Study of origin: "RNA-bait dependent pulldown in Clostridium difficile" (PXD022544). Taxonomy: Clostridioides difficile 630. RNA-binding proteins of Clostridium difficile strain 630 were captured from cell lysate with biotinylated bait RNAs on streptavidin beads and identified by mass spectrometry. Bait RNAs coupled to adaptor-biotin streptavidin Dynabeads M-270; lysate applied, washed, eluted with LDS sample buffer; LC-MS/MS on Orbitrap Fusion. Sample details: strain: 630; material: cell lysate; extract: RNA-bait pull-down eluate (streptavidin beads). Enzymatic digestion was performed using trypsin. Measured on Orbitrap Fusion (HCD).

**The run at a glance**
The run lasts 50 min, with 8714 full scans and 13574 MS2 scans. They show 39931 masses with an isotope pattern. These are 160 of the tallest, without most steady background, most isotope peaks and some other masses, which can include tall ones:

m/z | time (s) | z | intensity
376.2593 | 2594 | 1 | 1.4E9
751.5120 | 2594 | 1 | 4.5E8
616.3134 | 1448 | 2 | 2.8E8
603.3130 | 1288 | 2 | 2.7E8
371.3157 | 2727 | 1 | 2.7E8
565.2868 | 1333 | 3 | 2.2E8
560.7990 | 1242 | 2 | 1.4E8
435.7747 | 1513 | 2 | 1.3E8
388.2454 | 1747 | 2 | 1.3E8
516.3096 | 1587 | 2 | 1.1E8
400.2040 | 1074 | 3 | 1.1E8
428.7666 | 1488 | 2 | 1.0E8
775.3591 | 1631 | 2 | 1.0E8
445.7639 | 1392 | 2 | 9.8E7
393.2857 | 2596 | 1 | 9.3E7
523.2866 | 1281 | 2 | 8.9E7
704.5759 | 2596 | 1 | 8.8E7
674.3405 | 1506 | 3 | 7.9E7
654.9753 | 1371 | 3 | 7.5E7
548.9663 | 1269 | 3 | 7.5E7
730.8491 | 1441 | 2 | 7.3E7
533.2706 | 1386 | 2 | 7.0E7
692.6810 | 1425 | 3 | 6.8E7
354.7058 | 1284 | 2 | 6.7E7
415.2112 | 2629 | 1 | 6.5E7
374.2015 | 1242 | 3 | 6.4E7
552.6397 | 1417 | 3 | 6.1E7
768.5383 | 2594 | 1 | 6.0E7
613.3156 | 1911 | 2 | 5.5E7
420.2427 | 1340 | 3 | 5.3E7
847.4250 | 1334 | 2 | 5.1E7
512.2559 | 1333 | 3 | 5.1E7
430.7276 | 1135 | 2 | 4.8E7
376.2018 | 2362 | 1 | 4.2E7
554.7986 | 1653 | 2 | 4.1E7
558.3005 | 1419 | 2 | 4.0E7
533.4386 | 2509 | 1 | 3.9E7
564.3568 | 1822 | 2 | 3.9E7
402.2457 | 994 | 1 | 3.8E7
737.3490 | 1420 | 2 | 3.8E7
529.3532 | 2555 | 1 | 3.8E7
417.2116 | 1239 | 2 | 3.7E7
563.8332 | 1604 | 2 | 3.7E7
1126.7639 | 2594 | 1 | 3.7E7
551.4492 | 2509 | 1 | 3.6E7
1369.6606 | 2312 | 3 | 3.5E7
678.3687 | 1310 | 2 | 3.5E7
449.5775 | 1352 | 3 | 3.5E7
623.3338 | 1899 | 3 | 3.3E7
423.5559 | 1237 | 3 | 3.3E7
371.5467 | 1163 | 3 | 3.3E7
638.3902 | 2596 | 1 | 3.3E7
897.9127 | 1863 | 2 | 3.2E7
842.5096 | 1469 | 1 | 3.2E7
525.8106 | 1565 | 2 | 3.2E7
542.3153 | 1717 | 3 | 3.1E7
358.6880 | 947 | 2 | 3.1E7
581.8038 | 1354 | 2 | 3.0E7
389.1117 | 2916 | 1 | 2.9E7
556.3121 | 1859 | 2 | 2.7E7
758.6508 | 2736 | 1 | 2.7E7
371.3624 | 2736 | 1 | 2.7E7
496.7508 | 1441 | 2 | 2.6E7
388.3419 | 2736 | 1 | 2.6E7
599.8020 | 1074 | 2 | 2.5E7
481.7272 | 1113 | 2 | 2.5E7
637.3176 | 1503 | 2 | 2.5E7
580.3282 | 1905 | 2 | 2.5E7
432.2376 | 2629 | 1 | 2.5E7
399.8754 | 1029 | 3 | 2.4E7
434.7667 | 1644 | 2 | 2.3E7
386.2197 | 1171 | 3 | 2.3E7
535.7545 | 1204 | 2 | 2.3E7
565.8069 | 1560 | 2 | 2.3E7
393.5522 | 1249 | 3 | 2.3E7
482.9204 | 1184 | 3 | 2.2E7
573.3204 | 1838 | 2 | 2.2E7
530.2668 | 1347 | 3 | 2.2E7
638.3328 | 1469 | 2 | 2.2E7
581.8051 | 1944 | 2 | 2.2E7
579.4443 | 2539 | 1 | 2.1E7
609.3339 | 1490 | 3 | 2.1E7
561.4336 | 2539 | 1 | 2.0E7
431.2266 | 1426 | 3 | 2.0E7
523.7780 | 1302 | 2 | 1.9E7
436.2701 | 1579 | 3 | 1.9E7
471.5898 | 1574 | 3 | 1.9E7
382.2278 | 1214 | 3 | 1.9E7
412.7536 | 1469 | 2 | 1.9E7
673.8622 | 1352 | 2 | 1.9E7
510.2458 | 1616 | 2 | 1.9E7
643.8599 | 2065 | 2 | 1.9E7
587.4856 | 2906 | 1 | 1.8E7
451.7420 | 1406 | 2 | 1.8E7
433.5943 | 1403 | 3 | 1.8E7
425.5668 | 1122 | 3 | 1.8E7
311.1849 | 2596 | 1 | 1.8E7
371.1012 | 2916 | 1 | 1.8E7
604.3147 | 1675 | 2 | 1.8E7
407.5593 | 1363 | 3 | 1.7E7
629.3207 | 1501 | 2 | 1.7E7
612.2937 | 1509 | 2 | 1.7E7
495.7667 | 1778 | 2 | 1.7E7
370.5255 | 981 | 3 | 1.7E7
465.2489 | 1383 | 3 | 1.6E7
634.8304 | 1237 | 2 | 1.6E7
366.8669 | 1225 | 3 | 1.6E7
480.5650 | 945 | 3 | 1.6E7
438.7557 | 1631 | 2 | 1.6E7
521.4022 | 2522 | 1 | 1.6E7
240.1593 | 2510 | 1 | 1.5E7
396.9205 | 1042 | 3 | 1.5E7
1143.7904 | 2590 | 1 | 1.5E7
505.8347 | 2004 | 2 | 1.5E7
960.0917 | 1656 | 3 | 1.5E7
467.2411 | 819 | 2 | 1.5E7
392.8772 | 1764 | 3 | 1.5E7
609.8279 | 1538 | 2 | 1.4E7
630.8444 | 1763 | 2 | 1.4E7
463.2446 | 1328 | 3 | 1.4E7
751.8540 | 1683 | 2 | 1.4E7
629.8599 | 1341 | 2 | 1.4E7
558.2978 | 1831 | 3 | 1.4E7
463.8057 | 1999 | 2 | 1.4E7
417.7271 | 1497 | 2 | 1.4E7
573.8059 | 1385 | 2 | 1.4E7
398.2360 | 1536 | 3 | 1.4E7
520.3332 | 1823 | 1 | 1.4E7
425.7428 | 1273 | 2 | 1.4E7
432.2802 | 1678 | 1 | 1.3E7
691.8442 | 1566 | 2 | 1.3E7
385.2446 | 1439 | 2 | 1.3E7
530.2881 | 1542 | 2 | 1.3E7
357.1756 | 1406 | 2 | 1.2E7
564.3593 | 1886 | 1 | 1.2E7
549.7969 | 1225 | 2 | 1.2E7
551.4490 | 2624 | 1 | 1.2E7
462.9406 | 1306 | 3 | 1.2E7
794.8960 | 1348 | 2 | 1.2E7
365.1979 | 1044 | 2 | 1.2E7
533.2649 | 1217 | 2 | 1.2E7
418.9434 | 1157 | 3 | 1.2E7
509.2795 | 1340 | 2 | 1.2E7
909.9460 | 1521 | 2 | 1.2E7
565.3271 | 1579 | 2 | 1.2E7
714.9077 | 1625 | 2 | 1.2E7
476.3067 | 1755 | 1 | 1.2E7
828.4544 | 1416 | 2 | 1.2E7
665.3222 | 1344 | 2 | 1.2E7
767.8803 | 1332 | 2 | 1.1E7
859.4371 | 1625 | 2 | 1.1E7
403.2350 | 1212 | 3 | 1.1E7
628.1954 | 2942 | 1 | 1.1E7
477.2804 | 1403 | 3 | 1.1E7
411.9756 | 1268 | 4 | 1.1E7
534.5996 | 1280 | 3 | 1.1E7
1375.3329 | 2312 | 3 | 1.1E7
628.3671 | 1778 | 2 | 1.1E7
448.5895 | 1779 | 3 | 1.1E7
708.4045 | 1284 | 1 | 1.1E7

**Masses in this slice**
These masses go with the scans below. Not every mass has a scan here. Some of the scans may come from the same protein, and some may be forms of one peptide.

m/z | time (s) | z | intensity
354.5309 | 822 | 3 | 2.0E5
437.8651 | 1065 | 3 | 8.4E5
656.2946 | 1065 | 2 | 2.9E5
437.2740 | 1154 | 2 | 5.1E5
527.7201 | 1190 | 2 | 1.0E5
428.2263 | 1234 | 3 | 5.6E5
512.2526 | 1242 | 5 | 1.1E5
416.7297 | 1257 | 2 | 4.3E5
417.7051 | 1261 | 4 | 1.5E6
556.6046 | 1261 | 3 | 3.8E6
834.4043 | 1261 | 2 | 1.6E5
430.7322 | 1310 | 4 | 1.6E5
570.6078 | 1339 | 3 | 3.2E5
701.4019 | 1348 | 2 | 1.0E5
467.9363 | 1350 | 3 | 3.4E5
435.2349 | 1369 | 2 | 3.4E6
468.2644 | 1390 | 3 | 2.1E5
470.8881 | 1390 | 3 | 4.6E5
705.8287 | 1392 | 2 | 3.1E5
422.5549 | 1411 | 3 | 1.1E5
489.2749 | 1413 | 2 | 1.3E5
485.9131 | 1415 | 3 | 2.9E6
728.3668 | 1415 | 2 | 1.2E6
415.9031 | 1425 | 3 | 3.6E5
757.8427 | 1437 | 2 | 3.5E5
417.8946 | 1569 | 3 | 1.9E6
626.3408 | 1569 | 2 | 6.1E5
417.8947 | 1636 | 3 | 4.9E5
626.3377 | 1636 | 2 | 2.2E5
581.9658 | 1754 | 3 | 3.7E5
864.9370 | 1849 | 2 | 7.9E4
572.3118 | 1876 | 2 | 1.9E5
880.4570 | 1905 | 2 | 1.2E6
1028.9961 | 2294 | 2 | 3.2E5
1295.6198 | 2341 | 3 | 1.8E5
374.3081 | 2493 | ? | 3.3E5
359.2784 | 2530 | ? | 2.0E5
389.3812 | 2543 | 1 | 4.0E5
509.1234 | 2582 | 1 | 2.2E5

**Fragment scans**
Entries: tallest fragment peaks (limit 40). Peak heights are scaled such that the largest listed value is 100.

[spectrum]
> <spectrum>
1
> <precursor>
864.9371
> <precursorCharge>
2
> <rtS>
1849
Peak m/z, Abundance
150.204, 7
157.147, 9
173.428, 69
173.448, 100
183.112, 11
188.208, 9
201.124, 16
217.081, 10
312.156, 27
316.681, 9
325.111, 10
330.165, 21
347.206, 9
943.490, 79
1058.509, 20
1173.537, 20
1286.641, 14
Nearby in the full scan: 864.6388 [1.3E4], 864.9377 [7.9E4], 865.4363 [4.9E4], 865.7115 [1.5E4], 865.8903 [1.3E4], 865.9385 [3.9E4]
Ion assignments: y8 at 943.490, y9 +D at 1058.509, y10 +D at 1173.537, y11 +L at 1286.641, b2 +IS at 201.124, b3 +E at 330.165, b2-H2O at 183.112, b3-H2O at 312.156, int SE at 217.081
Sequences that fit: {"ISELLDDPSIIDENR": "90%"}
Protein: Probable endoribonuclease YicC (CD630_25890, Q182S9)

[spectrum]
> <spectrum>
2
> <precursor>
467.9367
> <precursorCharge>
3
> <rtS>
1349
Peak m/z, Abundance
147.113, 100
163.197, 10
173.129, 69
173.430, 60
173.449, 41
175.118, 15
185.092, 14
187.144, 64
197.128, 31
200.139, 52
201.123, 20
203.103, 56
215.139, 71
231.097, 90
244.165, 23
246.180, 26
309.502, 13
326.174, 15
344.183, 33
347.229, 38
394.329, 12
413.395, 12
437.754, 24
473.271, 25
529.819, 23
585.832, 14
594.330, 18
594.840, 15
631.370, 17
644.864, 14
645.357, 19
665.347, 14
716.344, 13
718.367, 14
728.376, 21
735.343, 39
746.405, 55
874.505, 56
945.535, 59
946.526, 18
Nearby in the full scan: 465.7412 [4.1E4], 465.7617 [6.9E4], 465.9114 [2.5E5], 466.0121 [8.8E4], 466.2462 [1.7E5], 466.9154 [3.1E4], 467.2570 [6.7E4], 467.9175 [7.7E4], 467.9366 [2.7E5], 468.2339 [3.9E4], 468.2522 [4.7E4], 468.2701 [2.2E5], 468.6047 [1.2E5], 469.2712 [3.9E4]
Ion assignments: y1 +K at 147.113, y2 +V at 246.180, y3 +T at 347.229, y6 +NGI at 631.370, y7 +D at 746.405, y8 +K at 874.505, y8²⁺ at 437.754, y9 +A at 945.535, y9²⁺ at 473.271, y10²⁺ +L at 529.819, y11²⁺ +E at 594.330, y12²⁺ +T at 644.864, b2 +IT at 215.139, b3 +E at 344.183, y11-NH3²⁺ at 585.832, b2-H2O at 197.128, b3-H2O at 326.174, a2 at 187.144, int TV-CO at 173.129, int AK at 200.139, int TV at 201.123, int TE-CO at 203.103, int TE at 231.097
Sequences that fit: {"ITELAKDNGITVK": "99%"}
Protein: tRNA N6-adenosine threonylcarbamoyltransferase (tsaD, Q18CP0)

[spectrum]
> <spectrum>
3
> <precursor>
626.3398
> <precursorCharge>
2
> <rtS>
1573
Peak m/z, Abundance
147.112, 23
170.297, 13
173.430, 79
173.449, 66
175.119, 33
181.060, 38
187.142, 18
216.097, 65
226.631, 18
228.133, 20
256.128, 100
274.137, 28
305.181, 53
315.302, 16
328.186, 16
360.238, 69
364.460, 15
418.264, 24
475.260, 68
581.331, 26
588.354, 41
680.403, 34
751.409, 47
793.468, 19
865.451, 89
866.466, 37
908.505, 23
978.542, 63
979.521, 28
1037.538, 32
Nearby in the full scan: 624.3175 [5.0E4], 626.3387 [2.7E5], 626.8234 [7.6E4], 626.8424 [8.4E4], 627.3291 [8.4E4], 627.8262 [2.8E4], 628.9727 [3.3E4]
Ion assignments: y1 +R at 175.119, y3 +GK at 360.238, y4 +N[Deamidated] at 475.260, y5 +L at 588.354, y6 +Y at 751.409, y7 +N at 865.451, y8 +L at 978.542, b3 +SSV at 274.137, b3-H2O at 256.128, int LN at 228.133
Sequences that fit: {"SSVLNYLN[Deamidated]GKR": "98%"}
Protein: tRNA N6-adenosine threonylcarbamoyltransferase (tsaD, Q18CP0)

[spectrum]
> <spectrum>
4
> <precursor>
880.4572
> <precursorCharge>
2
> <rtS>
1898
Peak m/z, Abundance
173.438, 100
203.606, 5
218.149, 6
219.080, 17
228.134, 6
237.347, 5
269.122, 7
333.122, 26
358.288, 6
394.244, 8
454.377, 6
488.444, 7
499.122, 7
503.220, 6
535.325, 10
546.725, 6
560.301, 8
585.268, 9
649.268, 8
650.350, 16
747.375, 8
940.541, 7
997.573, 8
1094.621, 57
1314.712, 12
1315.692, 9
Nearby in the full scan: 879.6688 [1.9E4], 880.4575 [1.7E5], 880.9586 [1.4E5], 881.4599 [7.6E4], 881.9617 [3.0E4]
Ion assignments: y2 +AK at 218.149, y5 +DNL at 560.301, y9 at 940.541, y10 +G at 997.573, y11 +P at 1094.621, y13 +GY at 1314.712, b2 +AM[Oxidation] at 219.080, b3 +N at 333.122, b5 +LG at 503.220, b3-CH4SO at 269.122, b6-NH3 at 649.268, int NL at 228.134, int PGGPII at 535.325
Sequences that fit: {"AM[Oxidation]NLGYPGGPIIDNLAK": "99%"}
Protein: tRNA N6-adenosine threonylcarbamoyltransferase (tsaD, Q18CP0)

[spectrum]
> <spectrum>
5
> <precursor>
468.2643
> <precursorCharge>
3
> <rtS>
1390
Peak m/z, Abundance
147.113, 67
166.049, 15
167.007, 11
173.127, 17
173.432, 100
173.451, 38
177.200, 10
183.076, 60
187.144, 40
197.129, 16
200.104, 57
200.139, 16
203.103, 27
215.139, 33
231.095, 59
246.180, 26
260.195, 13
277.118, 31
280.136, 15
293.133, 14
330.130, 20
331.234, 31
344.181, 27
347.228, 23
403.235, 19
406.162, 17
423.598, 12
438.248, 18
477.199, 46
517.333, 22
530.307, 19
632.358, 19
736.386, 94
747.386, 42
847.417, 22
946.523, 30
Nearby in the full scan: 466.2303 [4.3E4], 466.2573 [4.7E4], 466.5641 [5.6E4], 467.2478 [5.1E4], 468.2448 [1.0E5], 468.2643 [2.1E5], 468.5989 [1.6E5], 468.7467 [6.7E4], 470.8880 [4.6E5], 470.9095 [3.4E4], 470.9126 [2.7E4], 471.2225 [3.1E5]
Relative to scan 2, this peptide measures about 0.98 Da heavier. The peaks in common include scan 2's b2, b3, y1, y2 and y3. Moved by the same mass, divided by the ion's charge: scan 2's y6 to 632.358, y7 to 747.386, y8²⁺ to 438.248, y9 to 946.523, y10²⁺ to 530.307.
Ion assignments: y1 +K at 147.113, y2 +V at 246.180, y3 +T at 347.228, y5 +GI at 517.333, y6 +N[Deamidated] at 632.358, y7 +D at 747.386, y8²⁺ +K at 438.248, y9 +A at 946.523, y10²⁺ +L at 530.307, b2 +IT at 215.139, b3 +E at 344.181, b2-H2O at 197.129, a2 at 187.144
Sequences that fit: {"ITELAKDN[Deamidated]GITVK": "99%"}
Protein: tRNA N6-adenosine threonylcarbamoyltransferase (tsaD, Q18CP0)

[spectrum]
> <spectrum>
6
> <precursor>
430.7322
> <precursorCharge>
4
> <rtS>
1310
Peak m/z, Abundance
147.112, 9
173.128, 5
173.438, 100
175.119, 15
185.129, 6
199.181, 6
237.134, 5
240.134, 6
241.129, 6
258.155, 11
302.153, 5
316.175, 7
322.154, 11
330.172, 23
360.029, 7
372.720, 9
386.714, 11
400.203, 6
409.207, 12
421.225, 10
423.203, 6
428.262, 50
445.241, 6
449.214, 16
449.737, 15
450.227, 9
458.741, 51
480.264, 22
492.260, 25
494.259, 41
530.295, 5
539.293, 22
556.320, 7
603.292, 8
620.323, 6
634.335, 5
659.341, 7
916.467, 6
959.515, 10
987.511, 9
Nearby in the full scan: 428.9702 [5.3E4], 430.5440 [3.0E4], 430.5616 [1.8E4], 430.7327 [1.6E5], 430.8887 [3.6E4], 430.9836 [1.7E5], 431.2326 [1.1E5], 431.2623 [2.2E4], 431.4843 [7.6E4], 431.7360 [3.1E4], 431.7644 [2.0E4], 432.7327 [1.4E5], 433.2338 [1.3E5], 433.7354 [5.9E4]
Ion assignments: y1 +R at 175.119, y2 +M[Oxidation] at 322.154, y4 +GL at 492.260, y5 +Q at 620.323, b2 +VH at 237.134, b4 +RH at 530.295, b5 +E at 659.341, b5²⁺ at 330.172, b6²⁺ +L at 386.714, b8 +SG at 916.467, b8²⁺ at 458.741, b9 +A at 987.511, b9²⁺ at 494.259, y2-CH4SO at 258.155, y4-CH4SO at 428.262, y5-CH4SO at 556.320, y5-NH3 at 603.292, y5-NH3²⁺ at 302.153, b7-H2O²⁺ at 421.225, b8-H2O²⁺ at 449.737, b8-NH3²⁺ at 450.227, b12-H2O²⁺ at 634.335, a9 at 959.515, int AL at 185.129
Sequences that fit: {"VHRHELSGALQGLM[Oxidation]R": "99%"}
Protein: Threonine--tRNA ligase (thrS, Q189B8)

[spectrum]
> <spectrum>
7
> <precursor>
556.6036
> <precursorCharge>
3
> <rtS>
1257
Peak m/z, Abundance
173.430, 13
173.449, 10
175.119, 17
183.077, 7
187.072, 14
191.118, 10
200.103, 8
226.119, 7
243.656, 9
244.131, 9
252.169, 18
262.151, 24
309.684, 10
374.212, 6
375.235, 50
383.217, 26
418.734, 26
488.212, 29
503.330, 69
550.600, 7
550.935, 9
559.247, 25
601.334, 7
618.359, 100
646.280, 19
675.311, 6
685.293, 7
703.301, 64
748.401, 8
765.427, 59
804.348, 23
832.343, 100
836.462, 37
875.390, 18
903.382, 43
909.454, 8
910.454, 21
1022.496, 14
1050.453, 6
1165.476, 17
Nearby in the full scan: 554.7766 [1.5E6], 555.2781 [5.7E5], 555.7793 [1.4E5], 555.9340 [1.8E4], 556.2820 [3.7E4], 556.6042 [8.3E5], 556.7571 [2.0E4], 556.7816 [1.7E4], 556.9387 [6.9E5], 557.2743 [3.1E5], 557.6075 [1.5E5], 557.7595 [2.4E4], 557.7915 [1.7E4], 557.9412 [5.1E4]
Ion assignments: y1 +R at 175.119, y2 +S at 262.151, y3 +I at 375.235, y4 +K at 503.330, y4²⁺ at 252.169, y5 +D at 618.359, y5²⁺ at 309.684, y6 +F at 765.427, y6²⁺ at 383.217, y7 +A at 836.462, y7²⁺ at 418.734, b4 at 488.212, b5 +A at 559.247, b6 +S at 646.280, b7 +G at 703.301, b8 +E at 832.343, b9 +A at 903.382, b10 +F at 1050.453, b11 +D at 1165.476, y4-NH3²⁺ at 243.656, y5-NH3 at 601.334, y6-NH3 at 748.401, y6-H2O²⁺ at 374.212, b7-H2O at 685.293, a7 at 675.311, a8 at 804.348, a9 at 875.390, parent-H2O³⁺ at 550.600, parent-NH3³⁺ at 550.935, int DA at 187.072, int DK at 244.131
Sequences that fit: {"TRDDASGEAFDKISR": "99%"}
Protein: tRNA N6-adenosine threonylcarbamoyltransferase (tsaD, Q18CP0)

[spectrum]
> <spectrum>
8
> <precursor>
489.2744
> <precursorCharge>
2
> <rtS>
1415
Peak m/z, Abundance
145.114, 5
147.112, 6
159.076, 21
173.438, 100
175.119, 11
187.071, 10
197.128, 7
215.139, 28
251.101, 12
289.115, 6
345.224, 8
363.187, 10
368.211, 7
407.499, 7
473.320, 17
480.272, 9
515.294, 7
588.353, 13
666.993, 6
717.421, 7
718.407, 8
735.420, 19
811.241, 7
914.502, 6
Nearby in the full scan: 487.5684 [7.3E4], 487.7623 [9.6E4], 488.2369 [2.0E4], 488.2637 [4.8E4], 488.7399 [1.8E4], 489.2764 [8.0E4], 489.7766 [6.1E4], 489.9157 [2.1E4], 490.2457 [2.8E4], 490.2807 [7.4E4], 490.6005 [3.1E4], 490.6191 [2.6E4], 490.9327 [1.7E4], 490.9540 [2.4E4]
Ion assignments: y1 +R at 175.119, y3 +GI at 345.224, y4 +K at 473.320, y5 +D at 588.353, y6 +F at 735.420, y6²⁺ at 368.211, a2 at 215.139, parent-H2O²⁺ at 480.272
Sequences that fit: {"ELFDKGIR": "99%"}
Protein: Threonine--tRNA ligase (thrS, Q189B8)

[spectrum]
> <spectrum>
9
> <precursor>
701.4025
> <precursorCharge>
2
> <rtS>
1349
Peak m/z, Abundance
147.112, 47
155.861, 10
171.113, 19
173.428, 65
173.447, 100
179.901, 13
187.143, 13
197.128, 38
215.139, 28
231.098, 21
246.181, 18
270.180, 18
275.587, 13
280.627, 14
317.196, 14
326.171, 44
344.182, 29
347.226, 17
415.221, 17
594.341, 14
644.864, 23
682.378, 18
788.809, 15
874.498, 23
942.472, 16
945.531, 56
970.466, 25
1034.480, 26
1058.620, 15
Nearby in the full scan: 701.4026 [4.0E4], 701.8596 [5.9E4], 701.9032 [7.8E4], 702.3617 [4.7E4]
The same neutral mass as scan 2, at another charge and at about the same time. Recurring here: scan 2's b3, y1, y2, y3, y8, y9, y11²⁺ and y12²⁺.
Ion assignments: y1 +K at 147.112, y2 +V at 246.181, y3 +T at 347.226, y8 at 874.498, y9 +A at 945.531, y10 +L at 1058.620, y11²⁺ +E at 594.341, y12²⁺ +T at 644.864, b2 +IT at 215.139, b3 +E at 344.182, b2-H2O at 197.128, b3-H2O at 326.171, a2 at 187.143, int GI at 171.113, int TE at 231.098, int TELA at 415.221
Sequences that fit: {"ITELAKDNGITVK": "99%"}
Protein: tRNA N6-adenosine threonylcarbamoyltransferase (tsaD, Q18CP0)

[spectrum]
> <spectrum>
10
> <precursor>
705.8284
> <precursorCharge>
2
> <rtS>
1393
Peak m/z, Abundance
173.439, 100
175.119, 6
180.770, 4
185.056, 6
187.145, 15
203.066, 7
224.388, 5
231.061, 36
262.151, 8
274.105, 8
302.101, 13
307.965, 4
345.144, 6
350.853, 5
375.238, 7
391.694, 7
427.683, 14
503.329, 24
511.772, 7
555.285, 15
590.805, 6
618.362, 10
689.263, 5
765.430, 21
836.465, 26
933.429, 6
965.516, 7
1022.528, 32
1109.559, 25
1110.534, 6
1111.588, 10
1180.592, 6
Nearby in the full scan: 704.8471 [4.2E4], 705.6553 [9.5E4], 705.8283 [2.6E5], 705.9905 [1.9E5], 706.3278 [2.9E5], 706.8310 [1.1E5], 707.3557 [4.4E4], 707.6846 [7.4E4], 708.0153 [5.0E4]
Against scan 7, this peptide measures about 257.15 Da lighter. Recurring here: scan 7's y1, y2, y3, y4, y5, y6 and y7. Moved by the same mass: that scan's b4 to 231.061 (b2 here), b5 to 302.101 (b3 here).
Ion assignments: y1 +R at 175.119, y2 +S at 262.151, y3 +I at 375.238, y4 +K at 503.329, y5 +D at 618.362, y6 +F at 765.430, y7 +A at 836.465, y8 +E at 965.516, y9 +G at 1022.528, y9²⁺ at 511.772, y10 +S at 1109.559, y10²⁺ at 555.285, y11 +A at 1180.592, y11²⁺ at 590.805, b2 +DD at 231.061, b3 +A at 302.101, a2 at 203.066, a3 at 274.105, int ASGE at 345.144
Sequences that fit: {"DDASGEAFDKISR": "99%"}
Protein: tRNA N6-adenosine threonylcarbamoyltransferase (tsaD, Q18CP0)

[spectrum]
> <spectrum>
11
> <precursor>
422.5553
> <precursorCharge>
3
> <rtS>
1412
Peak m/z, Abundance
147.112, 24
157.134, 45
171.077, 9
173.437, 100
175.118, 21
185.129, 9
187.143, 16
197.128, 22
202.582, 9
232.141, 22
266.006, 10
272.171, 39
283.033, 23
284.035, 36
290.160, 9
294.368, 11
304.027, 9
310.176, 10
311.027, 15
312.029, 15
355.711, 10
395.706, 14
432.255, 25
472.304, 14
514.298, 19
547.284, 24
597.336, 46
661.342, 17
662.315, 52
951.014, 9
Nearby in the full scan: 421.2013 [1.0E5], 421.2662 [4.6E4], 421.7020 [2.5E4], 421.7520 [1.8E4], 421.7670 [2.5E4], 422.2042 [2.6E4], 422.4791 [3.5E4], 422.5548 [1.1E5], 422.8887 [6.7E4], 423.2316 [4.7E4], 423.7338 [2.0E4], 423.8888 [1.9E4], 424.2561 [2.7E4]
Ion assignments: y1 +R at 175.118, y2 +G at 232.141, y4 +SI at 432.255, y5 +D at 547.284, y6 +D at 662.315, y7²⁺ +K at 395.706
Sequences that fit: {"NTIFKDDSIGR": "99%"}
Protein: Probable endoribonuclease YicC (CD630_25890, Q182S9)

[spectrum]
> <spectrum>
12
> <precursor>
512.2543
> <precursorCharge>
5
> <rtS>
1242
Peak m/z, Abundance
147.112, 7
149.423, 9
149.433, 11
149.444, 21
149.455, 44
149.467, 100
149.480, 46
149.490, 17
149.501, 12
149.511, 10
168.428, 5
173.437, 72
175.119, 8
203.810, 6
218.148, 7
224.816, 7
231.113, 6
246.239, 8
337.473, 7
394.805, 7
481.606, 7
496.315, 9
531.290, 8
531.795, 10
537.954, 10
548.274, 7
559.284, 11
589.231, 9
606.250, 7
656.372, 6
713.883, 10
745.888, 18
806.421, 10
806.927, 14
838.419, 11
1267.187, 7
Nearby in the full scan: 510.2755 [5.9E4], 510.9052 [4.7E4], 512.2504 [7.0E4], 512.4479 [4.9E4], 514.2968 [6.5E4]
Ion assignments: y1 +R at 175.119, y8²⁺ at 531.290, y12²⁺ at 745.888, y14²⁺ +GQ at 838.419, y14³⁺ at 559.284, b5 at 606.250, y12-CH4SO²⁺ at 713.883, y14-CH4SO²⁺ at 806.421, b5-NH3 at 589.231, y8²⁺ isotope at 531.795, y14-CH4SO²⁺ isotope at 806.927
Sequences that fit: {"QFDNTYIGQDGEKHRPVM[Oxidation]IHR": "90%"}
Protein: Threonine--tRNA ligase (thrS, Q189B8)

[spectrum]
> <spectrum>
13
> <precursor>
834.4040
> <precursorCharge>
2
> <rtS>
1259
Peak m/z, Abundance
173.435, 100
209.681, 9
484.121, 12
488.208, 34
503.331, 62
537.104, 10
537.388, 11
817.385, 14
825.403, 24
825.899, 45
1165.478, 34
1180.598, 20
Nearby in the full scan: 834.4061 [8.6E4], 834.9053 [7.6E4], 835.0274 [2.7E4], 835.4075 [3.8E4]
Same neutral mass as scan 7, in a different charge state and at about the same time. Shared peaks include that scan's b4, b11 and y4.
Ion assignments: y4 at 503.331, y11 at 1180.598, b4 at 488.208, b11 at 1165.478, parent-H2O²⁺ at 825.403, parent-NH3²⁺ at 825.899
Sequences that fit: {"TRDDASGEAFDKISR": "60%", "something unlisted": "40%"}
Protein: tRNA N6-adenosine threonylcarbamoyltransferase (tsaD, Q18CP0), if the peptide is right

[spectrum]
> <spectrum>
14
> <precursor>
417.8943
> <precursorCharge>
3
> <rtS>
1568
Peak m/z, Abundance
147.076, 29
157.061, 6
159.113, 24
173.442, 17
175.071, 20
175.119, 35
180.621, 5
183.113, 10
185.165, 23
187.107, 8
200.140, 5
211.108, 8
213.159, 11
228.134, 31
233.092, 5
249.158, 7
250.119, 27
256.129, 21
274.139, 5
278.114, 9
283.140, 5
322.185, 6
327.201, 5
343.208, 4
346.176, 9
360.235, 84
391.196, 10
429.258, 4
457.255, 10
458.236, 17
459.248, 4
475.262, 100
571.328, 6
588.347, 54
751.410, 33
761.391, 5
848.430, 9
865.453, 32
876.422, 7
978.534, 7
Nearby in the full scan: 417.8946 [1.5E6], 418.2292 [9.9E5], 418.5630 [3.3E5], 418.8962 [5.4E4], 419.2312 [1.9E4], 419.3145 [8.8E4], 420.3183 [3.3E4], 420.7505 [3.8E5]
The same neutral mass as scan 3, at another charge and at about the same time. Shared peaks include scan 3's b3, y1, y3, y4, y5, y6, y7 and y8.
Ion assignments: y1 +R at 175.119, y3 +GK at 360.235, y3²⁺ at 180.621, y4 +N[Deamidated] at 475.262, y5 +L at 588.347, y6 +Y at 751.410, y7 +N at 865.453, y8 +L at 978.534, b2 +SS at 175.071, b3 +V at 274.139, y3-NH3 at 343.208, y4-NH3 at 458.236, y7-NH3 at 848.430, b2-H2O at 157.061, b3-H2O at 256.129, a2 at 147.076, int SV-CO at 159.113, int VL-CO at 185.165, int SV at 187.107, int LN-CO at 200.140, int VL at 213.159, int LN at 228.134, int NY-CO at 250.119, int NY at 278.114, int VLN at 327.201, int LNY at 391.196
Sequences that fit: {"SSVLNYLN[Deamidated]GKR": "99%"}
Protein: tRNA N6-adenosine threonylcarbamoyltransferase (tsaD, Q18CP0)

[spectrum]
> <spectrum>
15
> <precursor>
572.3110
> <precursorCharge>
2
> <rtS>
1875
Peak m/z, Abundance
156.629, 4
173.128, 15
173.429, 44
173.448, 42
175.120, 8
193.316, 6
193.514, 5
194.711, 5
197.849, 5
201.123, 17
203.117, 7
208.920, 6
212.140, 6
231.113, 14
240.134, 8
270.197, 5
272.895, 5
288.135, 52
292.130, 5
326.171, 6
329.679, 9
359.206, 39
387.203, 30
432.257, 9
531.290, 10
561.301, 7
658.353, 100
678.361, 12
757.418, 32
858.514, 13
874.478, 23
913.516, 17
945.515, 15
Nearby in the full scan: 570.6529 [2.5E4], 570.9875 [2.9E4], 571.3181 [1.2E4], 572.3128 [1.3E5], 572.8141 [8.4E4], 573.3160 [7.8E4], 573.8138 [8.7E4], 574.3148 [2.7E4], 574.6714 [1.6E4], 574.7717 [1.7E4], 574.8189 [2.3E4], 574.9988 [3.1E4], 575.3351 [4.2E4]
Ion assignments: y1 +R at 175.120, y4 +VAS at 432.257, y5 +E at 561.301, y6 +P at 658.353, y6²⁺ at 329.679, y7 +V at 757.418, y9 +GV at 913.516, b2 +[Delta:H(2)C(2)]-FG at 231.113, b3 +G at 288.135, b4 +V at 387.203, a2 at 203.117, a4 at 359.206, int VPE at 326.171
Sequences that fit: {"[Delta:H(2)C(2)]-FGGVVPEVASR": "85%", "something unlisted": "15%"}
Protein: tRNA N6-adenosine threonylcarbamoyltransferase (tsaD, Q18CP0)

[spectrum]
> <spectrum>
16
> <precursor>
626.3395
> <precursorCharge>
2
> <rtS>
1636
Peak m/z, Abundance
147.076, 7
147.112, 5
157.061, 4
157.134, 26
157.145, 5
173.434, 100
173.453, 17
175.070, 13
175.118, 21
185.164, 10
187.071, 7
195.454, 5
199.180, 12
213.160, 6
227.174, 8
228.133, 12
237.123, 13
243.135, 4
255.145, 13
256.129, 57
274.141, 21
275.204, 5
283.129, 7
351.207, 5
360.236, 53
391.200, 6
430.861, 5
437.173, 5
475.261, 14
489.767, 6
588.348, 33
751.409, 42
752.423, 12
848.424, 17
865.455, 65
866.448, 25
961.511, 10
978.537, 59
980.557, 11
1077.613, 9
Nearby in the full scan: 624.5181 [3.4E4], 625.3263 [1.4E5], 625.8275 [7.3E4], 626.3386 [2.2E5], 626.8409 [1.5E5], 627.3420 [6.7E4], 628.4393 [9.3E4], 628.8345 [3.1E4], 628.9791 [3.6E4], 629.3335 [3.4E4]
Same precursor as scan 3. Shared peaks include that scan's b3, y1, y3, y4, y5, y6, y7 and y8.
Ion assignments: y1 +R at 175.118, y3 +GK at 360.236, y4 +N[Deamidated] at 475.261, y5 +L at 588.348, y6 +Y at 751.409, y7 +N at 865.455, y8 +L at 978.537, y8²⁺ at 489.767, y9 +V at 1077.613, b2 +SS at 175.070, b3 +V at 274.141, y7-NH3 at 848.424, y8-NH3 at 961.511, b2-H2O at 157.061, b3-H2O at 256.129, a2 at 147.076, int VL-CO at 185.164, int VL at 213.160, int LN at 228.133, int LNY at 391.200
Sequences that fit: {"SSVLNYLN[Deamidated]GKR": "99%"}
Protein: tRNA N6-adenosine threonylcarbamoyltransferase (tsaD, Q18CP0)

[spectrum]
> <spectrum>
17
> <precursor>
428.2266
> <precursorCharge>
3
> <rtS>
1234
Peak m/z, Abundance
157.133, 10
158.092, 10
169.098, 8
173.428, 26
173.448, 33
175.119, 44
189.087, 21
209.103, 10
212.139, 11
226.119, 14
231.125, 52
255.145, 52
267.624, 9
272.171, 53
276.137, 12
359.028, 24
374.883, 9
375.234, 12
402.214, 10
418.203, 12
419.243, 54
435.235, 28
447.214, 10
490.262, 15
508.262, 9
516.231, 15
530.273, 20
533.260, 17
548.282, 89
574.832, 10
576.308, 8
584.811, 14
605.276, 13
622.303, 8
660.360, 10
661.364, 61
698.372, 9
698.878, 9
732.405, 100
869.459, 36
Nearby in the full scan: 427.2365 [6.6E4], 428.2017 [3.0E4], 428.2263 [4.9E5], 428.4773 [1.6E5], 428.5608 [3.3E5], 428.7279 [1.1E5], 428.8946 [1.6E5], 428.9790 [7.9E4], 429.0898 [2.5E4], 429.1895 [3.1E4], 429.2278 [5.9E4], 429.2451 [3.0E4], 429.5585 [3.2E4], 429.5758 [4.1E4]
Ion assignments: y1 +R at 175.119, y2 +P at 272.171, y3 +F at 419.243, y4 +E at 548.282, y5 +I at 661.364, y6 +A at 732.405, y7 +H at 869.459, y7²⁺ at 435.235, y10²⁺ +GNK at 584.811, b5²⁺ at 276.137, b6 +A at 622.303, y1-NH3 at 158.092, y2-NH3 at 255.145, y3-NH3 at 402.214, y4-H2O at 530.273, y10-NH3²⁺ at 576.308, b5-H2O at 533.260, b5-NH3²⁺ at 267.624, b6-NH3 at 605.276, int HA at 209.103
Sequences that fit: {"NGNKHAIEFPR": "99%"}
Protein: tRNA N6-adenosine threonylcarbamoyltransferase (tsaD, Q18CP0)

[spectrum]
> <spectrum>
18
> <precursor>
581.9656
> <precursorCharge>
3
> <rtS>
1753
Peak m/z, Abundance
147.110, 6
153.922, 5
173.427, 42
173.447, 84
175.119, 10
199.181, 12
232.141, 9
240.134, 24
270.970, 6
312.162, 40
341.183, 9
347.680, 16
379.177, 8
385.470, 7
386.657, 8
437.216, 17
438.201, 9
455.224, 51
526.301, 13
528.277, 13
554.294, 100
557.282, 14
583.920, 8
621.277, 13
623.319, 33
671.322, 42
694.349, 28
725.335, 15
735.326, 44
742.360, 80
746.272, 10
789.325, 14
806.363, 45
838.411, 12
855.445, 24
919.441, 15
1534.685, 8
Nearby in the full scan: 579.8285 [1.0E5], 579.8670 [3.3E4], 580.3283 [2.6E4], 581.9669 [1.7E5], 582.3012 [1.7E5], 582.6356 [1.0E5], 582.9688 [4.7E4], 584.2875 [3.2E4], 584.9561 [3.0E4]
Ion assignments: none made
Sequences that fit: unassigned

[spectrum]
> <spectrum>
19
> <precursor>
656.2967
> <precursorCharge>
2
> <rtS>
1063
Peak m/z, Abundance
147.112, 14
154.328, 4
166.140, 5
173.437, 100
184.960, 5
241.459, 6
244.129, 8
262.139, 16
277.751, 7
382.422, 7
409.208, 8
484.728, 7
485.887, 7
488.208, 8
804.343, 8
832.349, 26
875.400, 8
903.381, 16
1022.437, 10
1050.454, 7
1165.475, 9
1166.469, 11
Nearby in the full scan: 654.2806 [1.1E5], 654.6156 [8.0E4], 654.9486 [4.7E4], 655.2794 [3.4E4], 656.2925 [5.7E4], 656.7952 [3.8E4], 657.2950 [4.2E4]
Against scan 7, the neutral mass is about 356.21 Da lighter. The peaks in common include scan 7's b4, b8, b9, b10 and b11. Moved by the same mass: scan 7's y6 to 409.208 (y3 here).
Ion assignments: y1 +K at 147.112, y2 +D at 262.139, y3 +F at 409.208, b4 at 488.208, b8 at 832.349, b9 +A at 903.381, b10 +F at 1050.454, b11 +D at 1165.475, y2-H2O at 244.129, a8 at 804.343, b11 isotope at 1166.469
Sequences that fit: {"TRDDASGEAFDK": "90%"}
Protein: tRNA N6-adenosine threonylcarbamoyltransferase (tsaD, Q18CP0)

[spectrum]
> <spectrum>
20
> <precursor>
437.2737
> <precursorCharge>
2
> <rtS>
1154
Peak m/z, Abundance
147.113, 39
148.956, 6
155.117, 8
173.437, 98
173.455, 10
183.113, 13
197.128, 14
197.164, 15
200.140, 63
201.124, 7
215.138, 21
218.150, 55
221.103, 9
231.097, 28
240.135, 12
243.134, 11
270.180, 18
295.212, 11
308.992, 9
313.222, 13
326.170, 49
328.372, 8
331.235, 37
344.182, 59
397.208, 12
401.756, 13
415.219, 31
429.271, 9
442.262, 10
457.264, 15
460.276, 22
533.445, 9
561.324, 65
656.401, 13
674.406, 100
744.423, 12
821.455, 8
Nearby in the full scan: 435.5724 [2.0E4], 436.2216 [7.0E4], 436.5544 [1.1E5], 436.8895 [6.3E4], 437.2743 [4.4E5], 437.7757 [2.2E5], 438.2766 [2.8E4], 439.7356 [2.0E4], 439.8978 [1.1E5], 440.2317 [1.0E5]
Ion assignments: y1 +K at 147.113, y2 +A at 218.150, y3 +L at 331.235, y4 +E at 460.276, y5 +T at 561.324, y6 +I at 674.406, y7²⁺ +K at 401.756, b2 +AK at 200.140, b3 +I at 313.222, b6 +TEL at 656.401, y2-NH3 at 201.124, y4-H2O at 442.262, b2-NH3 at 183.113, b3-H2O at 295.212, int IT-H2O at 197.128, int IT at 215.138, int TE at 231.097, int EL at 243.134, int ITE-H2O at 326.170, int ITE at 344.182, int TELA at 415.219, int ITEL at 457.264
Sequences that fit: {"AKITELAK": "99%"}
Protein: tRNA N6-adenosine threonylcarbamoyltransferase (tsaD, Q18CP0)

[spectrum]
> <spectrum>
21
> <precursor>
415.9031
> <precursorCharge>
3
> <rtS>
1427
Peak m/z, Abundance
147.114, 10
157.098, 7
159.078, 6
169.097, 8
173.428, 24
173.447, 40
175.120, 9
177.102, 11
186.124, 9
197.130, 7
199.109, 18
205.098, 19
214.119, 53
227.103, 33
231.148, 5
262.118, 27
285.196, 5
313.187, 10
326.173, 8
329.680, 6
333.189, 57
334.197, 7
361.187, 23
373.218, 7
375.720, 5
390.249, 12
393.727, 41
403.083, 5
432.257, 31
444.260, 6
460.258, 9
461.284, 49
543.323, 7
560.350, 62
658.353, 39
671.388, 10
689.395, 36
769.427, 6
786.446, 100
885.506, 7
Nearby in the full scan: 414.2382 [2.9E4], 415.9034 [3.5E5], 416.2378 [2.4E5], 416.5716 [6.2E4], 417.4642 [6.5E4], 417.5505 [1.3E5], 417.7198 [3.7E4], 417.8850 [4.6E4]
Ion assignments: y1 +K at 147.114, y3 +SR at 390.249, y4 +A at 461.284, y4²⁺ at 231.148, y5 +V at 560.350, y6 +E at 689.395, y7 +P at 786.446, y7²⁺ at 393.727, y8 +V at 885.506, b2 +FG at 205.098, b3 +G at 262.118, b4 +V at 361.187, b5 +V at 460.258, y3-NH3 at 373.218, y4-NH3 at 444.260, y5-NH3 at 543.323, y6-H2O at 671.388, y7-NH3 at 769.427, a2 at 177.102, int GV at 157.098, int AS at 159.078, int VP at 197.130, int PE-CO at 199.109, int GGV at 214.119, int PE at 227.103, int GGVV at 313.187, int VPE at 326.173
Sequences that fit: {"FGGVVPEVASRK": "99%"}
Protein: tRNA N6-adenosine threonylcarbamoyltransferase (tsaD, Q18CP0)

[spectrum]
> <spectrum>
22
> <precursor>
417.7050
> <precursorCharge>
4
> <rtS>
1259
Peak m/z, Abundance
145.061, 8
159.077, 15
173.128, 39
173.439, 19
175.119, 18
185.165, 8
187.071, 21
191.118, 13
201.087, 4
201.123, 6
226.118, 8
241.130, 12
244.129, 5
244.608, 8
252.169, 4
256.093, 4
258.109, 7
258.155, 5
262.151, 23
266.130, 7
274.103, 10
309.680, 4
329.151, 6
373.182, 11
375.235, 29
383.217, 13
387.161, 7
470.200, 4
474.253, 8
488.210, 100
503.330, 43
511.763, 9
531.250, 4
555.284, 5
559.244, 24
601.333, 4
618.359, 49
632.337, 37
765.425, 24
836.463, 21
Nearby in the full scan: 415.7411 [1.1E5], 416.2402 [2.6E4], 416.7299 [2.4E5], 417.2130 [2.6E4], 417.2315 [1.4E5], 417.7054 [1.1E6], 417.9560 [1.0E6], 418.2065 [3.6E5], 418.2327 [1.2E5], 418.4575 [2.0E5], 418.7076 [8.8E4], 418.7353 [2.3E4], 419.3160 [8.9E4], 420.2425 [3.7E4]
Same neutral mass as scan 7, in a different charge state and at about the same time. The peaks in common include that scan's y3, y4, y4²⁺, y5, y5²⁺, y6, y6²⁺ and y7.
Ion assignments: y1 +R at 175.119, y2 +S at 262.151, y3 +I at 375.235, y4 +K at 503.330, y4²⁺ at 252.169, y5 +D at 618.359, y5²⁺ at 309.680, y6 +F at 765.425, y6²⁺ at 383.217, y7 +A at 836.463, y9²⁺ +GE at 511.763, y10²⁺ +S at 555.284, b2 +TR at 258.155, b3 +D at 373.182, b4 +D at 488.210, b4²⁺ at 244.608, b5 +A at 559.244, y5-NH3 at 601.333, y8-H2O²⁺ at 474.253, b2-NH3 at 241.130, b4-H2O at 470.200, a5 at 531.250, int SG at 145.061, int AS at 159.077, int IS-CO at 173.128, int DA at 187.071, int EA at 201.087, int IS at 201.123, int DK at 244.129, int DAS-H2O at 256.093, int GEA at 258.109, int DAS at 274.103, int RDD at 387.161
Sequences that fit: {"TRDDASGEAFDKISR": "99%"}
Protein: tRNA N6-adenosine threonylcarbamoyltransferase (tsaD, Q18CP0)

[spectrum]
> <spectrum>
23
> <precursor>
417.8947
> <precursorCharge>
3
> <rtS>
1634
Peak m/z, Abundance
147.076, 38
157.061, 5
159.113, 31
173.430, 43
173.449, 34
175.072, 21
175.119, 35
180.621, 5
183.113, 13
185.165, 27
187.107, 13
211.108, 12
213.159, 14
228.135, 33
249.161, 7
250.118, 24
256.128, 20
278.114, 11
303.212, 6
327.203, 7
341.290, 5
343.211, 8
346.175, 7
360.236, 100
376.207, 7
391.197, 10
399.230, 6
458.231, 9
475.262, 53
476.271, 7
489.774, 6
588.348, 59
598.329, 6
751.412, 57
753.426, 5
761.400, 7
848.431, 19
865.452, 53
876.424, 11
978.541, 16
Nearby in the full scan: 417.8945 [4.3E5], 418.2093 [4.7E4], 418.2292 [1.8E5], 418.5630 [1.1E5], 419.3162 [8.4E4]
Same precursor as scan 14. Shared peaks include that scan's y1, y3, y3²⁺, y4, y5, y6, y7 and y8.
Ion assignments: y1 +R at 175.119, y2 +K at 303.212, y3 +G at 360.236, y3²⁺ at 180.621, y4 +N[Deamidated] at 475.262, y5 +L at 588.348, y6 +Y at 751.412, y6²⁺ at 376.207, y7 +N at 865.452, y8 +L at 978.541, y8²⁺ at 489.774, b2 +SS at 175.072, y3-NH3 at 343.211, y4-NH3 at 458.231, y7-NH3 at 848.431, b2-H2O at 157.061, b3-H2O at 256.128, a2 at 147.076, int SV-CO at 159.113, int VL-CO at 185.165, int SV at 187.107, int VL at 213.159, int LN at 228.135, int NY-CO at 250.118, int NY at 278.114, int VLN at 327.203, int LNY at 391.197
Sequences that fit: {"SSVLNYLN[Deamidated]GKR": "99%"}
Protein: tRNA N6-adenosine threonylcarbamoyltransferase (tsaD, Q18CP0)

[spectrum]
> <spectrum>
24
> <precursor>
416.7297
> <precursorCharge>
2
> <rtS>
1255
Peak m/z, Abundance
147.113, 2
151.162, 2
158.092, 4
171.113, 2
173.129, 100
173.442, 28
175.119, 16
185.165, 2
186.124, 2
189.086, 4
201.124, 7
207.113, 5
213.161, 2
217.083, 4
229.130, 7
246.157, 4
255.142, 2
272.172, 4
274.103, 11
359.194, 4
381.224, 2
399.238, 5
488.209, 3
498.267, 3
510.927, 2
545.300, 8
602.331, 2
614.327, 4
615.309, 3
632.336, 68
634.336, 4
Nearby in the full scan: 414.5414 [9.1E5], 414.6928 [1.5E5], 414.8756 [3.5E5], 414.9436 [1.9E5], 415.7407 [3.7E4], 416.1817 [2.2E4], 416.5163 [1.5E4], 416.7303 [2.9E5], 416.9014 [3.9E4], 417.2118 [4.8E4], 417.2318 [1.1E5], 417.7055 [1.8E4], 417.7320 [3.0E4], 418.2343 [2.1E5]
Ion assignments: y1 +R at 175.119, y2 +A at 246.157, y5 +EGL at 545.300, y6 +S at 632.336, b2 +SI at 201.124, y1-NH3 at 158.092, y2-NH3 at 229.130, y4-NH3 at 399.238, y6-H2O at 614.327, y6-NH3 at 615.309, a2 at 173.129, int GL at 171.113, int SE-CO at 189.086, int SE at 217.083, int SEG at 274.103
Sequences that fit: {"SISEGLAR": "95%"}
Protein: Threonine--tRNA ligase (thrS, Q189B8)

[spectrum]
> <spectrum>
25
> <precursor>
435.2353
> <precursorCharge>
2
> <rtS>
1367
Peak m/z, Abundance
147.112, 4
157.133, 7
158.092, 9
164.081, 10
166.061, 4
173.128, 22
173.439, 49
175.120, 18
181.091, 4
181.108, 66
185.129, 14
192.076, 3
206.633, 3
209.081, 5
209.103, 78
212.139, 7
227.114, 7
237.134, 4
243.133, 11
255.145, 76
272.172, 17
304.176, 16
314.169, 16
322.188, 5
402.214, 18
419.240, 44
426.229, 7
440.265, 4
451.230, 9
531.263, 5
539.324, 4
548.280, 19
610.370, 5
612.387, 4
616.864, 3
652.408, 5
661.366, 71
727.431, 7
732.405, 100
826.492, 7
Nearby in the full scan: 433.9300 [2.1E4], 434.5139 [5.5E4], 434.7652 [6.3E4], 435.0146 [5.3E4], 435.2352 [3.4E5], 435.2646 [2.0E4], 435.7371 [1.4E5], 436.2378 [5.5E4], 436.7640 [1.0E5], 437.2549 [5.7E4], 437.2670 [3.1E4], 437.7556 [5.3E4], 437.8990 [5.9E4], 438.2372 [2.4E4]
Against scan 17, the neutral mass is about 413.20 Da lighter. Shared peaks include scan 17's y1, y2, y3, y4, y5 and y6. Moved by the same mass: scan 17's b6 to 209.103 (b2 here).
Ion assignments: y1 +R at 175.120, y2 +P at 272.172, y3 +F at 419.240, y4 +E at 548.280, y5 +I at 661.366, y6 +A at 732.405, b2 +HA at 209.103, b3 +I at 322.188, b4 +E at 451.230, y1-NH3 at 158.092, y2-NH3 at 255.145, y3-NH3 at 402.214, b3-H2O at 304.176, a2 at 181.108, parent-H2O²⁺ at 426.229, int AI-CO at 157.133, int AI at 185.129, int IE at 243.133, int AIE at 314.169
Sequences that fit: {"HAIEFPR": "99%"}
Protein: tRNA N6-adenosine threonylcarbamoyltransferase (tsaD, Q18CP0)

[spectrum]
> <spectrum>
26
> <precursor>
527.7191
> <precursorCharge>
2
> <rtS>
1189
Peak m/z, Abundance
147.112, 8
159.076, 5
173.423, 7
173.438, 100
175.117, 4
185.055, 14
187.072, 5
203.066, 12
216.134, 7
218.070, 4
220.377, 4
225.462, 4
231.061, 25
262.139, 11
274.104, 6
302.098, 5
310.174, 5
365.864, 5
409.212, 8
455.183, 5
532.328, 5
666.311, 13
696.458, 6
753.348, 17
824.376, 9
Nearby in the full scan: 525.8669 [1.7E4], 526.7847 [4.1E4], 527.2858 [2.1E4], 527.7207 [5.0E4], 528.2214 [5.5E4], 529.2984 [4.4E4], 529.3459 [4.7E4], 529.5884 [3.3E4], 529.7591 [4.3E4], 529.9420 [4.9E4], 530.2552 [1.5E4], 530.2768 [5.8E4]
Compared with scan 19, this peptide measures about 257.16 Da lighter. The peaks in common include that scan's y1, y2 and y3.
Ion assignments: y1 +K at 147.112, y2 +D at 262.139, y3 +F at 409.212, y6 +GEA at 666.311, y7 +S at 753.348, y8 +A at 824.376, b2 +DD at 231.061, b3 +A at 302.098, a2 at 203.066, a3 at 274.104
Sequences that fit: {"DDASGEAFDK": "99%"}
Protein: tRNA N6-adenosine threonylcarbamoyltransferase (tsaD, Q18CP0)

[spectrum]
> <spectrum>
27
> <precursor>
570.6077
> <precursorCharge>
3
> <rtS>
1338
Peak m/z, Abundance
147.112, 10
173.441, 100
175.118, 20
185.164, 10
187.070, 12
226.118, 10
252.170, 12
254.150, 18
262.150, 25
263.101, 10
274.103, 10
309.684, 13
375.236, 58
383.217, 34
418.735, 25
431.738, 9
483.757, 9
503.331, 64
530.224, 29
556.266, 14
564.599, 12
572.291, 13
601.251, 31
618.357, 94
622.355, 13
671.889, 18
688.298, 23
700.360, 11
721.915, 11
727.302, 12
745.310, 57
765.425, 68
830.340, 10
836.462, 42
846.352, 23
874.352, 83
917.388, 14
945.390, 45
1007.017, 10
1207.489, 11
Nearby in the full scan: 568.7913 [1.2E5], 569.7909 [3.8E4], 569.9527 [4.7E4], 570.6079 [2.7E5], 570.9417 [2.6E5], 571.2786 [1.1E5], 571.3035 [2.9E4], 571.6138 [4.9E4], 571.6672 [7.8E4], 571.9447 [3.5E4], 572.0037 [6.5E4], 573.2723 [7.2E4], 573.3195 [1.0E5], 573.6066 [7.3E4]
Compared with scan 22, the neutral mass is about 42.01 Da heavier. Shared peaks include scan 22's y3, y4, y4²⁺, y5, y5²⁺, y6, y6²⁺ and y7. Moved by the same mass: scan 22's b4 to 530.224, b5 to 601.251.
Ion assignments: y1 +R at 175.118, y2 +S at 262.150, y3 +I at 375.236, y4 +K at 503.331, y4²⁺ at 252.170, y5 +D at 618.357, y5²⁺ at 309.684, y6 +F at 765.425, y6²⁺ at 383.217, y7 +A at 836.462, y7²⁺ at 418.735, b4 at 530.224, b5 +A at 601.251, b6 +S at 688.298, b7 +G at 745.310, b8 +E at 874.352, b9 +A at 945.390, b11 +FD at 1207.489, b7-H2O at 727.302, parent-H2O³⁺ at 564.599, int DA at 187.070, int FD at 263.101, int DAS at 274.103
Sequences that fit: {"[Acetyl]-TRDDASGEAFDKISR": "85%", "something unlisted": "15%"}
Protein: tRNA N6-adenosine threonylcarbamoyltransferase (tsaD, Q18CP0)

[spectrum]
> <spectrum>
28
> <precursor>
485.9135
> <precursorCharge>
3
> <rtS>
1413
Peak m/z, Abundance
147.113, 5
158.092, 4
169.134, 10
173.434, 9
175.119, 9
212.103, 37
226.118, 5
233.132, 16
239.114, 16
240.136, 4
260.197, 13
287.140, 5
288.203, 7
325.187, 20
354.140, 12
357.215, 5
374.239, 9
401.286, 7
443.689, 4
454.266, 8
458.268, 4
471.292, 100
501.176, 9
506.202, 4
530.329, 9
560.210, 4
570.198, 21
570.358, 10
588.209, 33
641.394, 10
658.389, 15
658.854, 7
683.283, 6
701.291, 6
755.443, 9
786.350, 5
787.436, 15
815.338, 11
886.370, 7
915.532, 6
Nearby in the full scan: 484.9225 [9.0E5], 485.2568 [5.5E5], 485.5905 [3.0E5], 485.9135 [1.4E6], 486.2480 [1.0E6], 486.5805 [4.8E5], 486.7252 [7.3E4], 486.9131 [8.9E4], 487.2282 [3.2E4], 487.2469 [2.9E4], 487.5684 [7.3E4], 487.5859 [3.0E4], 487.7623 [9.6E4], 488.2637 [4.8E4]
Ion assignments: y1 +K at 147.113, y2 +L at 260.197, y3 +N at 374.239, y4 +P at 471.292, y5 +V at 570.358, y6 +A at 641.394, y7 +N at 755.443, b2 +TH at 239.114, b3 +D at 354.140, b4 +M[Oxidation] at 501.176, b5 +S at 588.209, b6 +L at 701.291, b7 +N at 815.338, b8 +A at 886.370, b8²⁺ at 443.689, y3-NH3 at 357.215, y4-NH3 at 454.266, b5-H2O at 570.198, b6-H2O at 683.283, a5 at 560.210, int PN at 212.103, int PNL at 325.187
Sequences that fit: {"THDM[Oxidation]SLNAVPNLK": "99%"}
Protein: tRNA N6-adenosine threonylcarbamoyltransferase (tsaD, Q18CP0)

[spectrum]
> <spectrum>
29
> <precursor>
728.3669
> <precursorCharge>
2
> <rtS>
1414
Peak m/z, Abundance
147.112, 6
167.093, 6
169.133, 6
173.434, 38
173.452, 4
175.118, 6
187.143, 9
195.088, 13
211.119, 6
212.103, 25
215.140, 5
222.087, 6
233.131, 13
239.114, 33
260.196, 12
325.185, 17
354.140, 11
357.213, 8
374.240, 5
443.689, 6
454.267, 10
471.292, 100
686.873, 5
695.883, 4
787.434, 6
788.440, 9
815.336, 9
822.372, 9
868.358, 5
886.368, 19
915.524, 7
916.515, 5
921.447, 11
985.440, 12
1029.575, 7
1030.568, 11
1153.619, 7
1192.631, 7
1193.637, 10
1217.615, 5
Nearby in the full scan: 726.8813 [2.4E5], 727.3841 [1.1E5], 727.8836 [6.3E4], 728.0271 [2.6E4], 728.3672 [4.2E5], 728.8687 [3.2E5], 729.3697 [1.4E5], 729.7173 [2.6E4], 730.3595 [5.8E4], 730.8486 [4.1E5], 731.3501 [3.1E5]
The same neutral mass as scan 28, in a different charge state and at about the same time. Shared peaks include that scan's b3, b7, b8, b8²⁺, y1, y2, y3 and y4.
Ion assignments: y1 +K at 147.112, y2 +L at 260.196, y3 +N at 374.240, y4 +P at 471.292, y11 at 1217.615, b2 +TH at 239.114, b3 +D at 354.140, b7 at 815.336, b8 +A at 886.368, b8²⁺ at 443.689, b9 +V at 985.440, y3-NH3 at 357.213, y4-NH3 at 454.267, y11-CH4SO at 1153.619, b8-CH4SO at 822.372, b8-H2O at 868.358, b9-CH4SO at 921.447, a2 at 211.119, int PN at 212.103, int PNL at 325.185
Sequences that fit: {"THDM[Oxidation]SLNAVPNLK": "99%"}
Protein: tRNA N6-adenosine threonylcarbamoyltransferase (tsaD, Q18CP0)

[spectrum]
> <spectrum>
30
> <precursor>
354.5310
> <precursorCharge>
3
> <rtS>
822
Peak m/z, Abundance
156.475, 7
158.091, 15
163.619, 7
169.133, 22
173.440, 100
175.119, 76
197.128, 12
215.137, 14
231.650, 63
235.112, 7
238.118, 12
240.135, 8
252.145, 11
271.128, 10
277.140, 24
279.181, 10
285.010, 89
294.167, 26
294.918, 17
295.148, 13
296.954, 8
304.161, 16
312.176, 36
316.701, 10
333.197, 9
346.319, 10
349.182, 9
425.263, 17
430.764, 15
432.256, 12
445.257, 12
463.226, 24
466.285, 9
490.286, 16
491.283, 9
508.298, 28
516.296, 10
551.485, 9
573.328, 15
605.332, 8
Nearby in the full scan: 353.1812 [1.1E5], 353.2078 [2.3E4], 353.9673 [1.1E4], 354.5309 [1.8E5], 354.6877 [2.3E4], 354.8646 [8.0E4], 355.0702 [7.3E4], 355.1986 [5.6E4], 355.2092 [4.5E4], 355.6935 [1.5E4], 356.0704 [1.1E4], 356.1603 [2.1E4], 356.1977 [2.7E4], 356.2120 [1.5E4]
Ion assignments: y1 +R at 175.119, y2 +H at 312.176, y3 +I at 425.263, b2 +HR at 294.167, b4 +PV at 490.286, y1-NH3 at 158.091, y2-NH3 at 295.148, y4-CH4SO at 508.298, b2-NH3 at 277.140, b5-CH4SO at 573.328, parent-CH4SO³⁺ at 333.197
Sequences that fit: {"HRPVM[Oxidation]IHR": "90%"}
Protein: Threonine--tRNA ligase (thrS, Q189B8)

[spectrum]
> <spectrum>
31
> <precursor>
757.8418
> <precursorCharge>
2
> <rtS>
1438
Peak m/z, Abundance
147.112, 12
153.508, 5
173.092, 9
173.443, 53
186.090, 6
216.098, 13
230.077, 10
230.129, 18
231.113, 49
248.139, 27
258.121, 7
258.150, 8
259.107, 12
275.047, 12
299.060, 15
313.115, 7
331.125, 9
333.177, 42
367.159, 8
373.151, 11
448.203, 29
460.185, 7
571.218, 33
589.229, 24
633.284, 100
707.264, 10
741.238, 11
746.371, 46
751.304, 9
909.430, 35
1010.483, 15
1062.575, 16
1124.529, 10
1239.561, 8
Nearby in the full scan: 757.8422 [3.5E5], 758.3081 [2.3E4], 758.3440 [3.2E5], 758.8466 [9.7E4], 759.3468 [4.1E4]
Ion assignments: y1 +K at 147.112, y3 +GE at 333.177, y4 +D at 448.203, y6 +GQ at 633.284, y7 +I at 746.371, y8 +Y at 909.430, y9 +T at 1010.483, y10 +N at 1124.529, y11 +D at 1239.561, y2-H2O at 258.150, b2-H2O at 258.121, b2-NH3 at 259.107, b3-H2O at 373.151, b5-NH3 at 589.229, b6-H2O at 751.304, a2 at 248.139, int NT at 216.098, int DN at 230.077, int DNT-H2O at 313.115, int DNT at 331.125
Sequences that fit: {"QFDNTYIGQDGEK": "99%"}
Protein: Threonine--tRNA ligase (thrS, Q189B8)

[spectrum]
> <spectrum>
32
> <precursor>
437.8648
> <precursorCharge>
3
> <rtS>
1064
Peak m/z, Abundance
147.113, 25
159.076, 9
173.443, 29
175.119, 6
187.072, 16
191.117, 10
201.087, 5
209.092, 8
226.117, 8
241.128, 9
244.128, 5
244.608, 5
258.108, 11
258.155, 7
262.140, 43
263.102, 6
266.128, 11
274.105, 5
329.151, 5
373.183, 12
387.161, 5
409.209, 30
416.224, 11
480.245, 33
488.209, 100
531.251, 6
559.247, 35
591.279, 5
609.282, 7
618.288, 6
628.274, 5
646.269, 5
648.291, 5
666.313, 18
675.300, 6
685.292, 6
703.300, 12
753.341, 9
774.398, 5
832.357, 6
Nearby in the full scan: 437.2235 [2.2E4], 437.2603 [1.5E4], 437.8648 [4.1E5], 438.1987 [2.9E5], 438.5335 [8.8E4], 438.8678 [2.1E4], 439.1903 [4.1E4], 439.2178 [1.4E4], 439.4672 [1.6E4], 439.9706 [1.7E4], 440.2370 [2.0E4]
Same neutral mass as scan 19, in a different charge state and at about the same time. Recurring here: scan 19's b4, y1, y2 and y3.
Ion assignments: y1 +K at 147.113, y2 +D at 262.140, y3 +F at 409.209, y4 +A at 480.245, y5 +E at 609.282, y6 +G at 666.313, y7 +S at 753.341, b2 +TR at 258.155, b3 +D at 373.183, b4 +D at 488.209, b4²⁺ at 244.608, b5 +A at 559.247, b7 +SG at 703.300, y2-H2O at 244.128, y5-H2O at 591.279, b2-NH3 at 241.128, b6-H2O at 628.274, b7-H2O at 685.292, a5 at 531.251, a7 at 675.300, int AS at 159.076, int DA at 187.072, int EA at 201.087, int GEA at 258.108, int FD at 263.102, int DAS at 274.105, int RDD at 387.161
Sequences that fit: {"TRDDASGEAFDK": "99%"}
Protein: tRNA N6-adenosine threonylcarbamoyltransferase (tsaD, Q18CP0)

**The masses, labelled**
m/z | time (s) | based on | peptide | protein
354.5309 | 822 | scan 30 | HRPVM[Oxidation]IHR | thrS
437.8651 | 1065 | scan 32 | TRDDASGEAFDK | tsaD
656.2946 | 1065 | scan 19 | TRDDASGEAFDK | tsaD
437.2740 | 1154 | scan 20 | AKITELAK | tsaD
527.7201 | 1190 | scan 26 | DDASGEAFDK | tsaD
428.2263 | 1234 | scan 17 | NGNKHAIEFPR | tsaD
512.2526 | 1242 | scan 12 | QFDNTYIGQDGEKHRPVM[Oxidation]IHR | thrS
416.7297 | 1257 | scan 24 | SISEGLAR | thrS
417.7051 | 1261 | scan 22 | TRDDASGEAFDKISR | tsaD
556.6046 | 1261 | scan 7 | TRDDASGEAFDKISR | tsaD
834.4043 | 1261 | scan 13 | TRDDASGEAFDKISR (uncertain) | tsaD, if the peptide is right
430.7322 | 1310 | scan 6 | VHRHELSGALQGLM[Oxidation]R | thrS
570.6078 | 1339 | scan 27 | [Acetyl]-TRDDASGEAFDKISR | tsaD
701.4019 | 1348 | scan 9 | ITELAKDNGITVK | tsaD
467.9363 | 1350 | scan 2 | ITELAKDNGITVK | tsaD
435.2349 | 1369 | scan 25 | HAIEFPR | tsaD
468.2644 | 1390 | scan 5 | ITELAKDN[Deamidated]GITVK | tsaD
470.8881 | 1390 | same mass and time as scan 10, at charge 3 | DDASGEAFDKISR | tsaD
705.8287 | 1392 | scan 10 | DDASGEAFDKISR | tsaD
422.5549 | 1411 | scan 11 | NTIFKDDSIGR | CD630_25890
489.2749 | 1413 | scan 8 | ELFDKGIR | thrS
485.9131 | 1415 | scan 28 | THDM[Oxidation]SLNAVPNLK | tsaD
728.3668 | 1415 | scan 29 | THDM[Oxidation]SLNAVPNLK | tsaD
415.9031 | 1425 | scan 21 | FGGVVPEVASRK | tsaD
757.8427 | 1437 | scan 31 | QFDNTYIGQDGEK | thrS
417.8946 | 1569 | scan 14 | SSVLNYLN[Deamidated]GKR | tsaD
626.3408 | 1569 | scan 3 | SSVLNYLN[Deamidated]GKR | tsaD
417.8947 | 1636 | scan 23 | SSVLNYLN[Deamidated]GKR | tsaD
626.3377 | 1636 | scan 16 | SSVLNYLN[Deamidated]GKR | tsaD
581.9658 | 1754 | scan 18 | unknown | -
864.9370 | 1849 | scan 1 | ISELLDDPSIIDENR | CD630_25890
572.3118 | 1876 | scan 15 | [Delta:H(2)C(2)]-FGGVVPEVASR | tsaD
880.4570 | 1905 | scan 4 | AM[Oxidation]NLGYPGGPIIDNLAK | tsaD
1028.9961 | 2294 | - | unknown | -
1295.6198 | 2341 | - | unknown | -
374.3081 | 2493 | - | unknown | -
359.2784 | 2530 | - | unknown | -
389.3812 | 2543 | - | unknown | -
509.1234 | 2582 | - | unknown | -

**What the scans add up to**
- Scans 1 and 11: 2 peptides of Probable endoribonuclease YicC (CD630_25890, Q182S9). These scans cover residues 192-206 and 236-246 of its 293 residues.
- Scans 2, 3, 4, 5, 7, 9, 10, 14, 15, 16, 17, 19, 20, 21, 22, 23, 25, 26, 27, 28, 29 and 32: 13 peptides of tRNA N6-adenosine threonylcarbamoyltransferase (tsaD, Q18CP0). These scans cover residues 42-53, 160-202, 219-229, 282-296 and 323-335 of its 338 residues. Scan 13 may belong here too.
- Scans 6, 8, 12, 24, 30 and 31: 6 peptides of Threonine--tRNA ligase (thrS, Q189B8). These scans cover residues 26-33, 360-374, 490-510 and 559-566 of its 639 residues.